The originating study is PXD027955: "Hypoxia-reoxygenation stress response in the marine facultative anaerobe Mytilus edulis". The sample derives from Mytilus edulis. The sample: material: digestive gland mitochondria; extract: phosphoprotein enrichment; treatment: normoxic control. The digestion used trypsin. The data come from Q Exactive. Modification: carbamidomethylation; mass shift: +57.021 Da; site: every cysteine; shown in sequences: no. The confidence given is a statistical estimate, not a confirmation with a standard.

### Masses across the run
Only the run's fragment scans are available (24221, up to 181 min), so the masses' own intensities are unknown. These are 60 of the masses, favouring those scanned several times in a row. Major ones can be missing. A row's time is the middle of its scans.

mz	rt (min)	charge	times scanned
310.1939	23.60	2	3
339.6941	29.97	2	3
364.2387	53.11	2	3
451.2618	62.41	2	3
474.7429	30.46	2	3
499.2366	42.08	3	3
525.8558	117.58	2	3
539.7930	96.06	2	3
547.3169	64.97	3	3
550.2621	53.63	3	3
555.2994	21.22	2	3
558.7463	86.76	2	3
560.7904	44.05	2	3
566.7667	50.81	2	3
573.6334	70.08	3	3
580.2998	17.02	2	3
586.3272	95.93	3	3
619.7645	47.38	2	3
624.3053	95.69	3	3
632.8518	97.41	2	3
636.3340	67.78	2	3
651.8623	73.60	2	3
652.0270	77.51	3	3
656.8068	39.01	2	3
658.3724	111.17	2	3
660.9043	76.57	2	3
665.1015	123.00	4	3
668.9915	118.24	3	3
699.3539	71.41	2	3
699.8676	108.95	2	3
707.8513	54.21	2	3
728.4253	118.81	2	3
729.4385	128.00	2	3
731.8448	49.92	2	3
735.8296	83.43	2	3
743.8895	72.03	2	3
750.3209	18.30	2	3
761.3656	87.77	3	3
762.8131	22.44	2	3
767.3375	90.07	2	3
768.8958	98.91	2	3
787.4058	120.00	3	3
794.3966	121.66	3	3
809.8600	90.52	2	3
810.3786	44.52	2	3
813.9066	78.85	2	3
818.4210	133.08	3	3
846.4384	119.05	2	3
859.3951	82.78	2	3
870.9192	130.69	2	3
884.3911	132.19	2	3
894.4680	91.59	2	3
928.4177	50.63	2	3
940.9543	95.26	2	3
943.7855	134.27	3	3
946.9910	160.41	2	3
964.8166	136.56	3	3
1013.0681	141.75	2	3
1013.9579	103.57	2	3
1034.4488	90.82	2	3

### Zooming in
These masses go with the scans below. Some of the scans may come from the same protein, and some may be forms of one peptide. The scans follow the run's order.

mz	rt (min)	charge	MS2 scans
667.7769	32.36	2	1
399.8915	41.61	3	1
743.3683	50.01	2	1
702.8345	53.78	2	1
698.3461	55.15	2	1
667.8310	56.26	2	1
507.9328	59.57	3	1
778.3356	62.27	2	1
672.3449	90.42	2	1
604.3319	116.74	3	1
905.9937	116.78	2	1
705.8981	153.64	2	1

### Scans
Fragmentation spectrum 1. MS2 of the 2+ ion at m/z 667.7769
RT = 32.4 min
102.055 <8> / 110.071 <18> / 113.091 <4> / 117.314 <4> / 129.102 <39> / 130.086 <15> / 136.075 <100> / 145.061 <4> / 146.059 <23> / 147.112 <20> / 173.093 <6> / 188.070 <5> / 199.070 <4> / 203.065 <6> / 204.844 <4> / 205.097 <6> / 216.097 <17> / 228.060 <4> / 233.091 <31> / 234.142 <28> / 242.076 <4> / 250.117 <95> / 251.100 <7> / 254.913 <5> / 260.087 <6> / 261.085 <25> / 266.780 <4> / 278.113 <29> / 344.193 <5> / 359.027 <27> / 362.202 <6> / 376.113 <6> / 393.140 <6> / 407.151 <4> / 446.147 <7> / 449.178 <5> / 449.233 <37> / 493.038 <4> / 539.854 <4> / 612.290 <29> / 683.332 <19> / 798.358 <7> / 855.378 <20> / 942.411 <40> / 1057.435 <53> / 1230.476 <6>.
Marked peaks: 147.112 = y1 | 234.142 = y2 | 362.202 = y3 | 449.233 = y4 | 612.290 = y5 | 683.332 = y6 | 798.358 = y7 | 855.378 = y8 | 942.411 = y9 | 1057.435 = y10 | 278.113 = b2 | 393.140 = b3 | 129.102 = y1-H2O | 130.086 = y1-NH3 | 344.193 = y3-H2O | 261.085 = b2-NH3 | 376.113 = b3-NH3 | 250.117 = a2 | 145.061 = internal-SG | 203.065 = internal-DS | 216.097 = internal-SQ | 233.091 = internal-YS-H2O | 242.076 = internal-DSG-H2O | 251.100 = internal-YS | 260.087 = internal-DSG | 407.151 = internal-GN[Deamidated]AY | 136.075 = immonium Y
Likeliest peptide: NYDSGN[Deamidated]AYSQSK
Confidence: very high

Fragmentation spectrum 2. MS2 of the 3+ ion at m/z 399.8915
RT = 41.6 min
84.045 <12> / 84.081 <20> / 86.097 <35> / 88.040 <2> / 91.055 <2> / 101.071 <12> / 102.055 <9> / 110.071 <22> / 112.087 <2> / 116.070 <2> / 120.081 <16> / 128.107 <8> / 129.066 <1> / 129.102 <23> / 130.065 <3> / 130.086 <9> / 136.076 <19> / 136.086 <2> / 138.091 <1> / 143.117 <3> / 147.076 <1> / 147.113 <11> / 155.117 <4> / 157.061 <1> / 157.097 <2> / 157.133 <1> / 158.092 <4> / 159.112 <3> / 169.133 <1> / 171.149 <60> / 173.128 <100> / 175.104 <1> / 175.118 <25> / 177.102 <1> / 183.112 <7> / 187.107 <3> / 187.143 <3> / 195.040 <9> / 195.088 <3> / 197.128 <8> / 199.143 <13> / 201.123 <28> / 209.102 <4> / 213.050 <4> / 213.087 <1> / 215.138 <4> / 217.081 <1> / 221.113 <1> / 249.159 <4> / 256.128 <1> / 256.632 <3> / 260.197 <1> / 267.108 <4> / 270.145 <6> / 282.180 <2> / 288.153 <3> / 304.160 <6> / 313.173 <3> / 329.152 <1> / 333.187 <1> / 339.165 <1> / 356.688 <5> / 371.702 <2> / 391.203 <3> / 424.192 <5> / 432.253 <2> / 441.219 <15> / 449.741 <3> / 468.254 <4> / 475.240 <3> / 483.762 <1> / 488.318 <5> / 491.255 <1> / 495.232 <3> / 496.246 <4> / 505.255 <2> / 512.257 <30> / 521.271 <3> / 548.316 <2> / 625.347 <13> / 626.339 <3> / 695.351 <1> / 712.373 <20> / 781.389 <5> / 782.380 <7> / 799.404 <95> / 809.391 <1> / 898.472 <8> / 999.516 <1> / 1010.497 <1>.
Marked peaks: 175.118 = y1 | 304.160 = y2 | 441.219 = y3 | 221.113 = y3^2 | 512.257 = y4 | 256.632 = y4^2 | 313.173 = y5^2 | 712.373 = y6 | 356.688 = y6^2 | 799.404 = y7 | 898.472 = y8 | 449.741 = y8^2 | 999.516 = y9 | 199.143 = b2 | 158.092 = y1-NH3 | 424.192 = y3-NH3 | 495.232 = y4-NH3 | 695.351 = y6-NH3 | 781.389 = y7-H2O | 782.380 = y7-NH3 | 391.203 = y7-H2O^2 | 491.255 = y9-H2O^2 | 282.180 = b3-H2O | 171.149 = a2 | 159.112 = internal-VS-CO | 173.128 = internal-VT-CO | 183.112 = internal-VT-H2O | 187.107 = internal-VS | 201.123 = internal-VT | 209.102 = internal-AH | 267.108 = internal-HE | 270.145 = internal-TVS-H2O | 288.153 = internal-TVS | 84.045 = immonium E-H2O | 86.097 = immonium L/I | 102.055 = immonium E | 110.071 = immonium H | 112.087 = immonium R-NH3
Likeliest peptide: VVTVSSLAHER
Confidence: very high

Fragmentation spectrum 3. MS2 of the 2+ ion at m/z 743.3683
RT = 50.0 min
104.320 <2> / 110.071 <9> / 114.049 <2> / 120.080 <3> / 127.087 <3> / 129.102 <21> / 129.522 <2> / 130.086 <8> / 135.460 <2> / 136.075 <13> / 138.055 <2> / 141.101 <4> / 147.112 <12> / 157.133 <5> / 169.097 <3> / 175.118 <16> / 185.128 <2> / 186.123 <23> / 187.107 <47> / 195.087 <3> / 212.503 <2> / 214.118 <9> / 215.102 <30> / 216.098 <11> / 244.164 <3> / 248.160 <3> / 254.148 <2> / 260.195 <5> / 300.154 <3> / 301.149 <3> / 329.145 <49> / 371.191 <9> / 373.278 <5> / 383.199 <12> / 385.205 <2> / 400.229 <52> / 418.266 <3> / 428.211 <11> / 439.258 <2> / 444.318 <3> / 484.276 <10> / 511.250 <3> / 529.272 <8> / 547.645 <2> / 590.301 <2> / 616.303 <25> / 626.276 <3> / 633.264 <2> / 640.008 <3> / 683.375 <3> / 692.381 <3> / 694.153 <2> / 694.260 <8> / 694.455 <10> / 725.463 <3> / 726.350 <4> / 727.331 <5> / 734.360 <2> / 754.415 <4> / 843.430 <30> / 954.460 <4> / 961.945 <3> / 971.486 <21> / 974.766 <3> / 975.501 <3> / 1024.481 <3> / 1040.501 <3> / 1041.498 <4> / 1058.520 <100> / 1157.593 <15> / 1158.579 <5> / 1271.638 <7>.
Marked peaks: 175.118 = y1 | 400.229 = y3 | 529.272 = y4 | 616.303 = y5 | 843.430 = y7 | 971.486 = y8 | 1058.520 = y9 | 1157.593 = y10 | 1271.638 = y11 | 215.102 = b2 | 329.145 = b3 | 428.211 = b4 | 383.199 = y3-NH3 | 726.350 = y6-H2O | 727.331 = y6-NH3 | 954.460 = y8-NH3 | 1040.501 = y9-H2O | 1041.498 = y9-NH3 | 626.276 = b6-NH3 | 187.107 = a2 | 301.149 = a3 | 734.360 = prec-H2O^2 | 186.123 = internal-VN-CO | 214.118 = internal-VN | 216.098 = internal-SQ
Likeliest peptide: DVNVSQVQSEPQR
Confidence: very high

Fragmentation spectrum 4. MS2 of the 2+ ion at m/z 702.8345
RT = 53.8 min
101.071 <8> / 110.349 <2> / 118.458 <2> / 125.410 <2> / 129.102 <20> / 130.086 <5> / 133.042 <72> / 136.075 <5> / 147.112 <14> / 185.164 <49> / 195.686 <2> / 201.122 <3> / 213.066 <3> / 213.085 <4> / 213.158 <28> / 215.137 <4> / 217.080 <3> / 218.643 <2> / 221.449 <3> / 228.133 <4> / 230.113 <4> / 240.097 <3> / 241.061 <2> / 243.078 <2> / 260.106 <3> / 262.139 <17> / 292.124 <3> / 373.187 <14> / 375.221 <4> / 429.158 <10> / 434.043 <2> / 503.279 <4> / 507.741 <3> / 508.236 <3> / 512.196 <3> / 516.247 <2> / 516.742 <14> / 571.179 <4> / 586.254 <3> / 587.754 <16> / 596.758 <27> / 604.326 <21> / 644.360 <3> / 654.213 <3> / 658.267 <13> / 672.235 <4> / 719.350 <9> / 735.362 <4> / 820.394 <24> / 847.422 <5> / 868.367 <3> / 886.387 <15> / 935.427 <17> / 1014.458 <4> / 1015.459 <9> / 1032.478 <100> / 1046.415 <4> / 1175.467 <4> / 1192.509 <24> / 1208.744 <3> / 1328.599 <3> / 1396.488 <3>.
Marked peaks: 147.112 = y1 | 262.139 = y2 | 375.221 = y3 | 503.279 = y4 | 604.326 = y5 | 719.350 = y6 | 820.394 = y7 | 935.427 = y8 | 1032.478 = y9 | 516.742 = y9^2 | 1192.509 = y10 | 596.758 = y10^2 | 213.158 = b2 | 373.187 = b3 | 129.102 = y1-H2O | 130.086 = y1-NH3 | 1014.458 = y9-H2O | 1015.459 = y9-NH3 | 507.741 = y9-H2O^2 | 587.754 = y10-H2O^2 | 185.164 = a2 | 213.085 = internal-PD | 217.080 = internal-DT | 230.113 = internal-TQ | 260.106 = internal-VC | 429.158 = internal-PDTD | 658.267 = internal-PDTDTQ | 101.071 = immonium Q | 133.042 = immonium C(cam)
Likeliest peptide: IVCPDTDTQLDK
Confidence: very high

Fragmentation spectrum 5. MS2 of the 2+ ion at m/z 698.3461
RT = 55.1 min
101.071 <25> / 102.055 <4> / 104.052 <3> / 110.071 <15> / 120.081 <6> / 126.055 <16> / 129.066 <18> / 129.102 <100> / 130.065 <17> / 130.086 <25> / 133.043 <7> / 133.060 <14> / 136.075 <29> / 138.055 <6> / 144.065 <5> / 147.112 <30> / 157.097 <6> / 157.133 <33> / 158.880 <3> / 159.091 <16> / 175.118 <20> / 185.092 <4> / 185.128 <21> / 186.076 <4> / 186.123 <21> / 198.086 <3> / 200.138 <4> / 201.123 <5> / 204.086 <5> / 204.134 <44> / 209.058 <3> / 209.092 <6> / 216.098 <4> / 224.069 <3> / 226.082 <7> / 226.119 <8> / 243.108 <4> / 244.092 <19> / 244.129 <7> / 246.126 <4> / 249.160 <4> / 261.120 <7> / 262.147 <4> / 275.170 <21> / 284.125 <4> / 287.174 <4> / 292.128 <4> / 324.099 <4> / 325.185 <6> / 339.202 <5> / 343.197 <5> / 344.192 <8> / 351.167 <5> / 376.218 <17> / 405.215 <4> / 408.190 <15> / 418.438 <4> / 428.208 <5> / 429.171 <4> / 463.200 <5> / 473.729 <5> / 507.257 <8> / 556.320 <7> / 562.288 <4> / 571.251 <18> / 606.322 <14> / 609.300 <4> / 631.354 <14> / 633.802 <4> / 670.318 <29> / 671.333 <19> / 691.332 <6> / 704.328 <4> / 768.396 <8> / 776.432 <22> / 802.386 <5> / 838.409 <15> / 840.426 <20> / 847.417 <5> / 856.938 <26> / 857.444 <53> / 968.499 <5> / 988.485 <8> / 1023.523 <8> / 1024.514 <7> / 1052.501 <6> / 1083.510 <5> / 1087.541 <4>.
Marked peaks: 147.112 = y1 | 204.134 = y2 | 351.167 = y3 | 408.190 = y4 | 571.251 = y5 | 670.318 = y6 | 840.426 = y8 | 185.128 = b2 | 428.208 = b4 | 129.102 = y1-H2O | 130.086 = y1-NH3 | 186.123 = y2-H2O | 344.192 = y4-CH4SO | 507.257 = y5-CH4SO | 606.322 = y6-CH4SO | 776.432 = y8-CH4SO | 157.133 = a2 | 101.071 = immonium Q | 102.055 = immonium E | 104.052 = immonium M | 136.075 = immonium Y
Likeliest peptide: ALENQGIVYGM[Oxidation]GK
Confidence: high
Probably mixed in: GADQGKFEWTAGK (2+, m/z 697.84): 129.066 = b2 | 244.092 = b3 | 275.170 = y3 | 376.218 = y4 | 429.171 = b5 | 838.409 = y7 | 1023.523 = y9

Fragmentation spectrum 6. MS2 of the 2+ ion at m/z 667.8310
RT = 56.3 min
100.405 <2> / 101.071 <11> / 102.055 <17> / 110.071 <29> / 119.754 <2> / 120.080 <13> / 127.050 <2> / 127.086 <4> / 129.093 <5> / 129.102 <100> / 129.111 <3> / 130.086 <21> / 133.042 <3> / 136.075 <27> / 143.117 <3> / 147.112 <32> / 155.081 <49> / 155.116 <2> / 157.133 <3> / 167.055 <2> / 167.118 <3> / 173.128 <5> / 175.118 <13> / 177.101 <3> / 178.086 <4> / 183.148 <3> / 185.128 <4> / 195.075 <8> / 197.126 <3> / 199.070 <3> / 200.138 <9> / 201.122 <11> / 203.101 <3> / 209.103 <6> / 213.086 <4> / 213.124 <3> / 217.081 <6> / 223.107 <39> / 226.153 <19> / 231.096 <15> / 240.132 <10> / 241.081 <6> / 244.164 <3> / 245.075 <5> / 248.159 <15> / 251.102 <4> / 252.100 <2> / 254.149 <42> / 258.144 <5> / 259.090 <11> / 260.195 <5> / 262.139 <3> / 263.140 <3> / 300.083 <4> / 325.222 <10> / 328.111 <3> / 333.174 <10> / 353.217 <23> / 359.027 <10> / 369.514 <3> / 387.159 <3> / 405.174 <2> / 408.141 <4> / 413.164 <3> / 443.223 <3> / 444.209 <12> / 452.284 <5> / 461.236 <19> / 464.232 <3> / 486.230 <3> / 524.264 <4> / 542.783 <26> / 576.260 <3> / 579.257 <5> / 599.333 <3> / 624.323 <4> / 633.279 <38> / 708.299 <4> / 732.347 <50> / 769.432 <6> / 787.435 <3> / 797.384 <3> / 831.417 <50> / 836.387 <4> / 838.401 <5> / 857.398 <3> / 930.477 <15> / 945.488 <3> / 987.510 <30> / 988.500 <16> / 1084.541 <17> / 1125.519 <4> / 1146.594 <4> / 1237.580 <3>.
Marked peaks: 147.112 = y1 | 333.174 = y3 | 461.236 = y4 | 576.260 = y5 | 633.279 = y6 | 732.347 = y7 | 831.417 = y8 | 930.477 = y9 | 987.510 = y10 | 542.783 = y11^2 | 624.323 = y12^2 | 251.102 = b2 | 405.174 = b4 | 129.102 = y1-H2O | 130.086 = y1-NH3 | 258.144 = y2-H2O | 443.223 = y4-H2O | 444.209 = y4-NH3 | 387.159 = b4-H2O | 486.230 = b5-H2O | 223.107 = a2 | 254.149 = internal-PGV | 353.217 = internal-PGVV | 452.284 = internal-PGVVV | 101.071 = immonium Q | 102.055 = immonium E | 136.075 = immonium Y
Likeliest peptide: SYPGVVVGDQGEK
Confidence: very high

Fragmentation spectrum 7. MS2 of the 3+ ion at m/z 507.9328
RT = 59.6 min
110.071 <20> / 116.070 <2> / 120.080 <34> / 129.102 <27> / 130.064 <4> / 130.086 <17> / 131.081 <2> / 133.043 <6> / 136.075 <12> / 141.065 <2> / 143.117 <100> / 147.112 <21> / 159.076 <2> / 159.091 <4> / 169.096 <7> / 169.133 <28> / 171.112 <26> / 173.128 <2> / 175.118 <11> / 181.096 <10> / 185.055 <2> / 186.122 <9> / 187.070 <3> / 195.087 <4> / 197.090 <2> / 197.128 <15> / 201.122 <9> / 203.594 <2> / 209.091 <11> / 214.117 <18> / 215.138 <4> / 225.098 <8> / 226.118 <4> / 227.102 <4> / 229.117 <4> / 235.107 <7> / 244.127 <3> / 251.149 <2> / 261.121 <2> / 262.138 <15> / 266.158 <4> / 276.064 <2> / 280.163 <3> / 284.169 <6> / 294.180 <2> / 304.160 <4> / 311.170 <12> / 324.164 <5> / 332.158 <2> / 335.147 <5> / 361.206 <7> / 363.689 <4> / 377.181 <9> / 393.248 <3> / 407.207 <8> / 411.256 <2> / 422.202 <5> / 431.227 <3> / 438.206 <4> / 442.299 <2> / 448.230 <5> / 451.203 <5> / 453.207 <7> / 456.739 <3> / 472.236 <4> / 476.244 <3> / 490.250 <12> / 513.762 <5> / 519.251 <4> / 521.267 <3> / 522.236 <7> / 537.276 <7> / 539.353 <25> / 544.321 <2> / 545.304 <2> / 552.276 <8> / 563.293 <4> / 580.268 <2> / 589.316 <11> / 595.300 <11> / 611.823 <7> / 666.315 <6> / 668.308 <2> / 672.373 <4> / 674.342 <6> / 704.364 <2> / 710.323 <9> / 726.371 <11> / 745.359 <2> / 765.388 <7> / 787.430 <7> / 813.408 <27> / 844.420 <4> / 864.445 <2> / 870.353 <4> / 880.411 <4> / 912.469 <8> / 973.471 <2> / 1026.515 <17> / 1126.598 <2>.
Marked peaks: no assignments
Likeliest peptide: unassigned

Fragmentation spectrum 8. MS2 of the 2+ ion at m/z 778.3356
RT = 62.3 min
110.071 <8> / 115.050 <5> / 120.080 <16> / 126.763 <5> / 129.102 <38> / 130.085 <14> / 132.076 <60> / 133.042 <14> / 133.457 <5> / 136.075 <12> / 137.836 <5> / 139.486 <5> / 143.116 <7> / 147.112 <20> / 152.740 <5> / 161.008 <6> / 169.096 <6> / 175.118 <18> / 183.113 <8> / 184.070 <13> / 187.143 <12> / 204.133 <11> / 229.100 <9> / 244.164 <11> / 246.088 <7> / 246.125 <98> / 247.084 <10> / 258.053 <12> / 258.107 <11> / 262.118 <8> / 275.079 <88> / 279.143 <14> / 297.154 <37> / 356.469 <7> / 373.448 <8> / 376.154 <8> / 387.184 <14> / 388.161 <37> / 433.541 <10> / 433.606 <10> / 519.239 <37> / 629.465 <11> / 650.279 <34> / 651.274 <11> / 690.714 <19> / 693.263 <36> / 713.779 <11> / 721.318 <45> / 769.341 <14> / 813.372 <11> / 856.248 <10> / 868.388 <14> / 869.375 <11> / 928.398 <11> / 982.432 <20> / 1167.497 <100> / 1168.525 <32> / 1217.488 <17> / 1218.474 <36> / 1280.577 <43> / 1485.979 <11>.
Marked peaks: 147.112 = y1 | 519.239 = y4 | 650.279 = y5 | 721.318 = y6 | 868.388 = y7 | 982.432 = y8 | 1167.497 = y10 | 1280.577 = y11 | 275.079 = b2 | 388.161 = b3 | 129.102 = y1-H2O | 130.085 = y1-NH3 | 387.184 = y3-H2O | 258.053 = b2-NH3 | 247.084 = a2 | 246.088 = internal-MN | 262.118 = internal-NF | 120.080 = immonium F | 133.042 = immonium C(cam)
Likeliest peptide: NCIGQNFAMNEEK isolated at M+1
Confidence: very high

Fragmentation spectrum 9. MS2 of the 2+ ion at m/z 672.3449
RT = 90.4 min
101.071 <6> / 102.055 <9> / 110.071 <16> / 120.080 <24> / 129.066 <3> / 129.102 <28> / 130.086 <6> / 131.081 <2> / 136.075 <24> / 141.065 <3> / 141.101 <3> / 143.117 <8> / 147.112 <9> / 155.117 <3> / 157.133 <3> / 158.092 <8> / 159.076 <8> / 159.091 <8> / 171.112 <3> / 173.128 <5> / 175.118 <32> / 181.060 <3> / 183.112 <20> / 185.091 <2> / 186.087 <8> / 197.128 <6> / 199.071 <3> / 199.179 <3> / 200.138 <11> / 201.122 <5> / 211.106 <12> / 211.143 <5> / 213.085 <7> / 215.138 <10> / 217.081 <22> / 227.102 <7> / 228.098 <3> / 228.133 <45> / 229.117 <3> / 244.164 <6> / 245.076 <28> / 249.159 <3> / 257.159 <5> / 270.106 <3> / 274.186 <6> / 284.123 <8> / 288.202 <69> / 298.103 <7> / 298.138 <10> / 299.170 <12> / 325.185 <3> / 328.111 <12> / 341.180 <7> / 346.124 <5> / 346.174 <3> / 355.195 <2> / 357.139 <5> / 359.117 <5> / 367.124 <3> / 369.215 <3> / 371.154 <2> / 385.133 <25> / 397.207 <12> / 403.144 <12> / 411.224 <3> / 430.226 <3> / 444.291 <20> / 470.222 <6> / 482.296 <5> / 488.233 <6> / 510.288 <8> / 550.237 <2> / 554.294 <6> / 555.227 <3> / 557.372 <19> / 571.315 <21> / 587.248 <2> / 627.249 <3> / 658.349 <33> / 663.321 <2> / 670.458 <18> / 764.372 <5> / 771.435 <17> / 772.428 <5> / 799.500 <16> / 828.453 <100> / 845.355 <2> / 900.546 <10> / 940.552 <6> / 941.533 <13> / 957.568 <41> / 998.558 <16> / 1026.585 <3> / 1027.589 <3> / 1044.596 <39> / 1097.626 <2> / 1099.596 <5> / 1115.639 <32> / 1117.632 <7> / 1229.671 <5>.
Marked peaks: 175.118 = y1 | 288.202 = y2 | 571.315 = y5 | 658.349 = y6 | 771.435 = y7 | 828.453 = y8 | 941.533 = y9 | 998.558 = y10 | 1099.596 = y11 | 245.076 = b2 | 346.124 = b3 | 403.144 = b4 | 158.092 = y1-NH3 | 554.294 = y5-NH3 | 328.111 = b3-H2O | 385.133 = b4-H2O | 217.081 = a2 | 228.133 = internal-GIG | 284.123 = internal-PAD | 355.195 = internal-GLSP | 371.154 = internal-SPAD | 397.207 = internal-PADI | 102.055 = immonium E
Likeliest peptide: DETGIGLSPADIR
Confidence: very high

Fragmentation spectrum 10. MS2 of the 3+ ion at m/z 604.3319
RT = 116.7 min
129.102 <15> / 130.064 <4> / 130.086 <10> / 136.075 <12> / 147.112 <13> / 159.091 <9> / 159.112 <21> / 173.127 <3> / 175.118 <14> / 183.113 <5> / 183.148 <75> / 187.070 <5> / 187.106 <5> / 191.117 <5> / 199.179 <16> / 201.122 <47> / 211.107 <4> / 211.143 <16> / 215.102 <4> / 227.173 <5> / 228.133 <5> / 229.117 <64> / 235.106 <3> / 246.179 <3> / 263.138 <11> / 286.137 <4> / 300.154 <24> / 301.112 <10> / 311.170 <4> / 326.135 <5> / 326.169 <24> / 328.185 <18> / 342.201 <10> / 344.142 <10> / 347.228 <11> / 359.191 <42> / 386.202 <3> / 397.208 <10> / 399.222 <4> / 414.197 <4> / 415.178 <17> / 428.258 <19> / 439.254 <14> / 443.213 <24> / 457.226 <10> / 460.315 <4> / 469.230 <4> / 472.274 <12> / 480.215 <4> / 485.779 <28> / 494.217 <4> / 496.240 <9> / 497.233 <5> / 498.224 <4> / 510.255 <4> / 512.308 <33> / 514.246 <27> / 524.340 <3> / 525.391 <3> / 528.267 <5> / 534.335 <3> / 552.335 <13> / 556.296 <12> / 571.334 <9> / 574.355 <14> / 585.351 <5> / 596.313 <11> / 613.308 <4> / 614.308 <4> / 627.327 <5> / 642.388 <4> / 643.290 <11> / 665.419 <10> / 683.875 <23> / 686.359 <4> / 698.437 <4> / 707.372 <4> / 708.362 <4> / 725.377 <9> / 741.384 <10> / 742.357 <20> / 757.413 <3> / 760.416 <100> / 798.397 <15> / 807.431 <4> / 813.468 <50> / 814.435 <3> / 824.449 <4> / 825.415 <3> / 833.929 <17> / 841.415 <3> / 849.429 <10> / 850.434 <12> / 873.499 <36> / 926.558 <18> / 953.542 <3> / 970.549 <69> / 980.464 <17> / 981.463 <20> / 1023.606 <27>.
Marked peaks: 147.112 = y1 | 246.179 = y2 | 347.228 = y3 | 460.315 = y4 | 574.355 = y5 | 760.416 = y7 | 873.499 = y8 | 970.549 = y9 | 485.779 = y9^2 | 229.117 = b2 | 328.185 = b3 | 443.213 = b4 | 556.296 = b5 | 627.327 = b6 | 742.357 = b7 | 841.415 = b8 | 129.102 = y1-H2O | 130.086 = y1-NH3 | 686.359 = y6-NH3 | 211.107 = b2-H2O | 201.122 = a2 | 286.137 = internal-ADV | 300.154 = internal-DLA | 301.112 = internal-GEN | 326.135 = internal-EVD-H2O | 344.142 = internal-EVD | 397.208 = internal-PIGE | 399.222 = internal-VDLA | 414.197 = internal-IGEN | 415.178 = internal-DLAD | 457.226 = internal-EVDL
Likeliest peptide: VEVDLADVPIGENLTVK
Confidence: very high

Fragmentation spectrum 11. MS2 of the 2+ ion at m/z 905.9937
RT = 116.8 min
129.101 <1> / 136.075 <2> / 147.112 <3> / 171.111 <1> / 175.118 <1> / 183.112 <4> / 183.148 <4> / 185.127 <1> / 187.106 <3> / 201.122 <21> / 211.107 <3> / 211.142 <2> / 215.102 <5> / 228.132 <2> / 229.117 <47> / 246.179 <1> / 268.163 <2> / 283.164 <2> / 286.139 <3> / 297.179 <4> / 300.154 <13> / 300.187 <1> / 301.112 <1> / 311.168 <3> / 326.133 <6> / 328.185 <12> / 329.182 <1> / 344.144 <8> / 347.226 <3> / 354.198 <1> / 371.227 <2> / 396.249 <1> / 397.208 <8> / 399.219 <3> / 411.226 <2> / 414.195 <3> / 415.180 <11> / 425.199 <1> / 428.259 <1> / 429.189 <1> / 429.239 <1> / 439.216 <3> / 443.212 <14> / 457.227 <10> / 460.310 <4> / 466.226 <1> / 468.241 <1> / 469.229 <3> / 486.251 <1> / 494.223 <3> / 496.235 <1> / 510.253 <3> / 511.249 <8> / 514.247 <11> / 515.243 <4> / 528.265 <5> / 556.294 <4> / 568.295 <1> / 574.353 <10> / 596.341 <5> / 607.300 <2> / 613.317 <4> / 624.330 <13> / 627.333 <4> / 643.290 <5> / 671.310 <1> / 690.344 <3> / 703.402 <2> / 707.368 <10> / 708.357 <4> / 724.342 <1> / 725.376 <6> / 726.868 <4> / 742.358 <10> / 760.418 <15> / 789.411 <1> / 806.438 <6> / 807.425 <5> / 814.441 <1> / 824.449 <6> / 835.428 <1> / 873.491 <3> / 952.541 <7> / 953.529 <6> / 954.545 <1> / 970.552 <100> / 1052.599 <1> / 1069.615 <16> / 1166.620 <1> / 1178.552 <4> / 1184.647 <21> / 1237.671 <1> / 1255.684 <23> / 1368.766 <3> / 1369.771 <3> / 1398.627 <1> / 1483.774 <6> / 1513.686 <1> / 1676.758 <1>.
The same neutral mass as scan 10, in a different charge state and at about the same time. The peaks in common include scan 10's y1, y2, y3, y4, y5, y7, y8 and y9.
Marked peaks: 147.112 = y1 | 246.179 = y2 | 347.226 = y3 | 460.310 = y4 | 574.353 = y5 | 703.402 = y6 | 760.418 = y7 | 873.491 = y8 | 970.552 = y9 | 1069.615 = y10 | 1184.647 = y11 | 1255.684 = y12 | 1368.766 = y13 | 229.117 = b2 | 328.185 = b3 | 443.212 = b4 | 556.294 = b5 | 627.333 = b6 | 742.358 = b7 | 129.101 = y1-H2O | 952.541 = y9-H2O | 953.529 = y9-NH3 | 1052.599 = y10-NH3 | 1237.671 = y12-H2O | 211.107 = b2-H2O | 425.199 = b4-H2O | 724.342 = b7-H2O | 201.122 = a2 | 300.187 = a3 | 171.111 = internal-IG | 183.148 = internal-PI-CO | 185.127 = internal-LA | 187.106 = internal-VD-CO | 211.142 = internal-PI | 215.102 = internal-VD | 228.132 = internal-NL | 268.163 = internal-PIG | 286.139 = internal-ADV | 300.154 = internal-DLA | 301.112 = internal-GEN | 311.168 = internal-NLT-H2O | 326.133 = internal-EVD-H2O | 329.182 = internal-NLT | 344.144 = internal-EVD | 397.208 = internal-PIGE | 399.219 = internal-VDLA | 414.195 = internal-IGEN | 415.180 = internal-DLAD | 457.227 = internal-EVDL | 511.249 = internal-PIGEN | 624.330 = internal-PIGENL | 1369.771 = y13 13C
Likeliest peptide: VEVDLADVPIGENLTVK
Confidence: very high

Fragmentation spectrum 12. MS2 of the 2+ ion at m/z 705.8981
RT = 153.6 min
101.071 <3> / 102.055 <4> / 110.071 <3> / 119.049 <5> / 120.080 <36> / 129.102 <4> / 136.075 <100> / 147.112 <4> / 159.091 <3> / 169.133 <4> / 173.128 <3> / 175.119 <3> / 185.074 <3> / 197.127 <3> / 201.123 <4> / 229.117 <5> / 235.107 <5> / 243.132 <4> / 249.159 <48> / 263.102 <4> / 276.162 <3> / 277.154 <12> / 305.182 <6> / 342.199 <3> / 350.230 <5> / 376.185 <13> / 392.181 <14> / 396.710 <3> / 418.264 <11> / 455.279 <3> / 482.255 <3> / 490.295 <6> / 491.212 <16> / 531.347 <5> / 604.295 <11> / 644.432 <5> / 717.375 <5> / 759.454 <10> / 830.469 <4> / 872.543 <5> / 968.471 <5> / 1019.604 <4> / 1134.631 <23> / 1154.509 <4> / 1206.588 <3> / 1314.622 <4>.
Marked peaks: 147.112 = y1 | 305.182 = y3 | 418.264 = y4 | 531.347 = y5 | 644.432 = y6 | 759.454 = y7 | 872.543 = y8 | 1019.604 = y9 | 1134.631 = y10 | 277.154 = b2 | 392.181 = b3 | 129.102 = y1-H2O | 201.123 = y2-NH3 | 249.159 = a2 | 229.117 = internal-LD | 235.107 = internal-DF-CO | 263.102 = internal-DF | 342.199 = internal-LDI | 376.185 = internal-LDF | 491.212 = internal-DFLD | 120.080 = immonium F | 136.075 = immonium Y
Likeliest peptide: YLDFLDILLSAK
Confidence: very high

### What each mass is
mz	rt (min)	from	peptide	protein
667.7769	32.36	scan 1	NYDSGN[Deamidated]AYSQSK	RDH12 (A0A8S3RU06)
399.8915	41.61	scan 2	VVTVSSLAHER	RDH12 (A0A8S3RU06)
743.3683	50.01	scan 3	DVNVSQVQSEPQR	Cytochrome b-c1 complex subunit Rieske, mitochondrial (A0A8S3V1V5)
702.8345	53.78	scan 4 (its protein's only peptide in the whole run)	IVCPDTDTQLDK	PRCP (A0A8S3VDQ9) (rests on one peptide)
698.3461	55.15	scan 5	ALENQGIVYGM[Oxidation]GK	Uncharacterized protein (A0A8S3ULT0)
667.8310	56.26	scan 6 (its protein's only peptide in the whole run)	SYPGVVVGDQGEK	acyl-CoA oxidase (A0A8S3TUX9) (rests on one peptide)
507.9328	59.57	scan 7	unknown	-
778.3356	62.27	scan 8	NCIGQNFAMNEEK isolated at M+1	CYP4B1 (A0A8S3RML0)
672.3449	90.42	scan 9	DETGIGLSPADIR	CYP4B1 (A0A8S3RML0)
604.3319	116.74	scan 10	VEVDLADVPIGENLTVK	Cytochrome b-c1 complex subunit Rieske, mitochondrial (A0A8S3V1V5)
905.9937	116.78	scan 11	VEVDLADVPIGENLTVK	Cytochrome b-c1 complex subunit Rieske, mitochondrial (A0A8S3V1V5)
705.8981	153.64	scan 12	YLDFLDILLSAK	CYP4B1 (A0A8S3RML0)

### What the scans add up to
- Scans 1 and 2: 2 peptides of RDH12 (MEDL_23964, A0A8S3RU06). These scans cover residues 183-193 and 206-217 of its 329 residues.
- Scans 3, 10 and 11: 2 peptides of Cytochrome b-c1 complex subunit Rieske, mitochondrial (MEDL_60167, A0A8S3V1V5). These scans cover residues 93-105 and 147-163 of its 269 residues.
- Scans 8, 9 and 12: 3 peptides of CYP4B1 (MEDL_22113, A0A8S3RML0). These scans cover residues 232-256 and 402-414 of its 415 residues.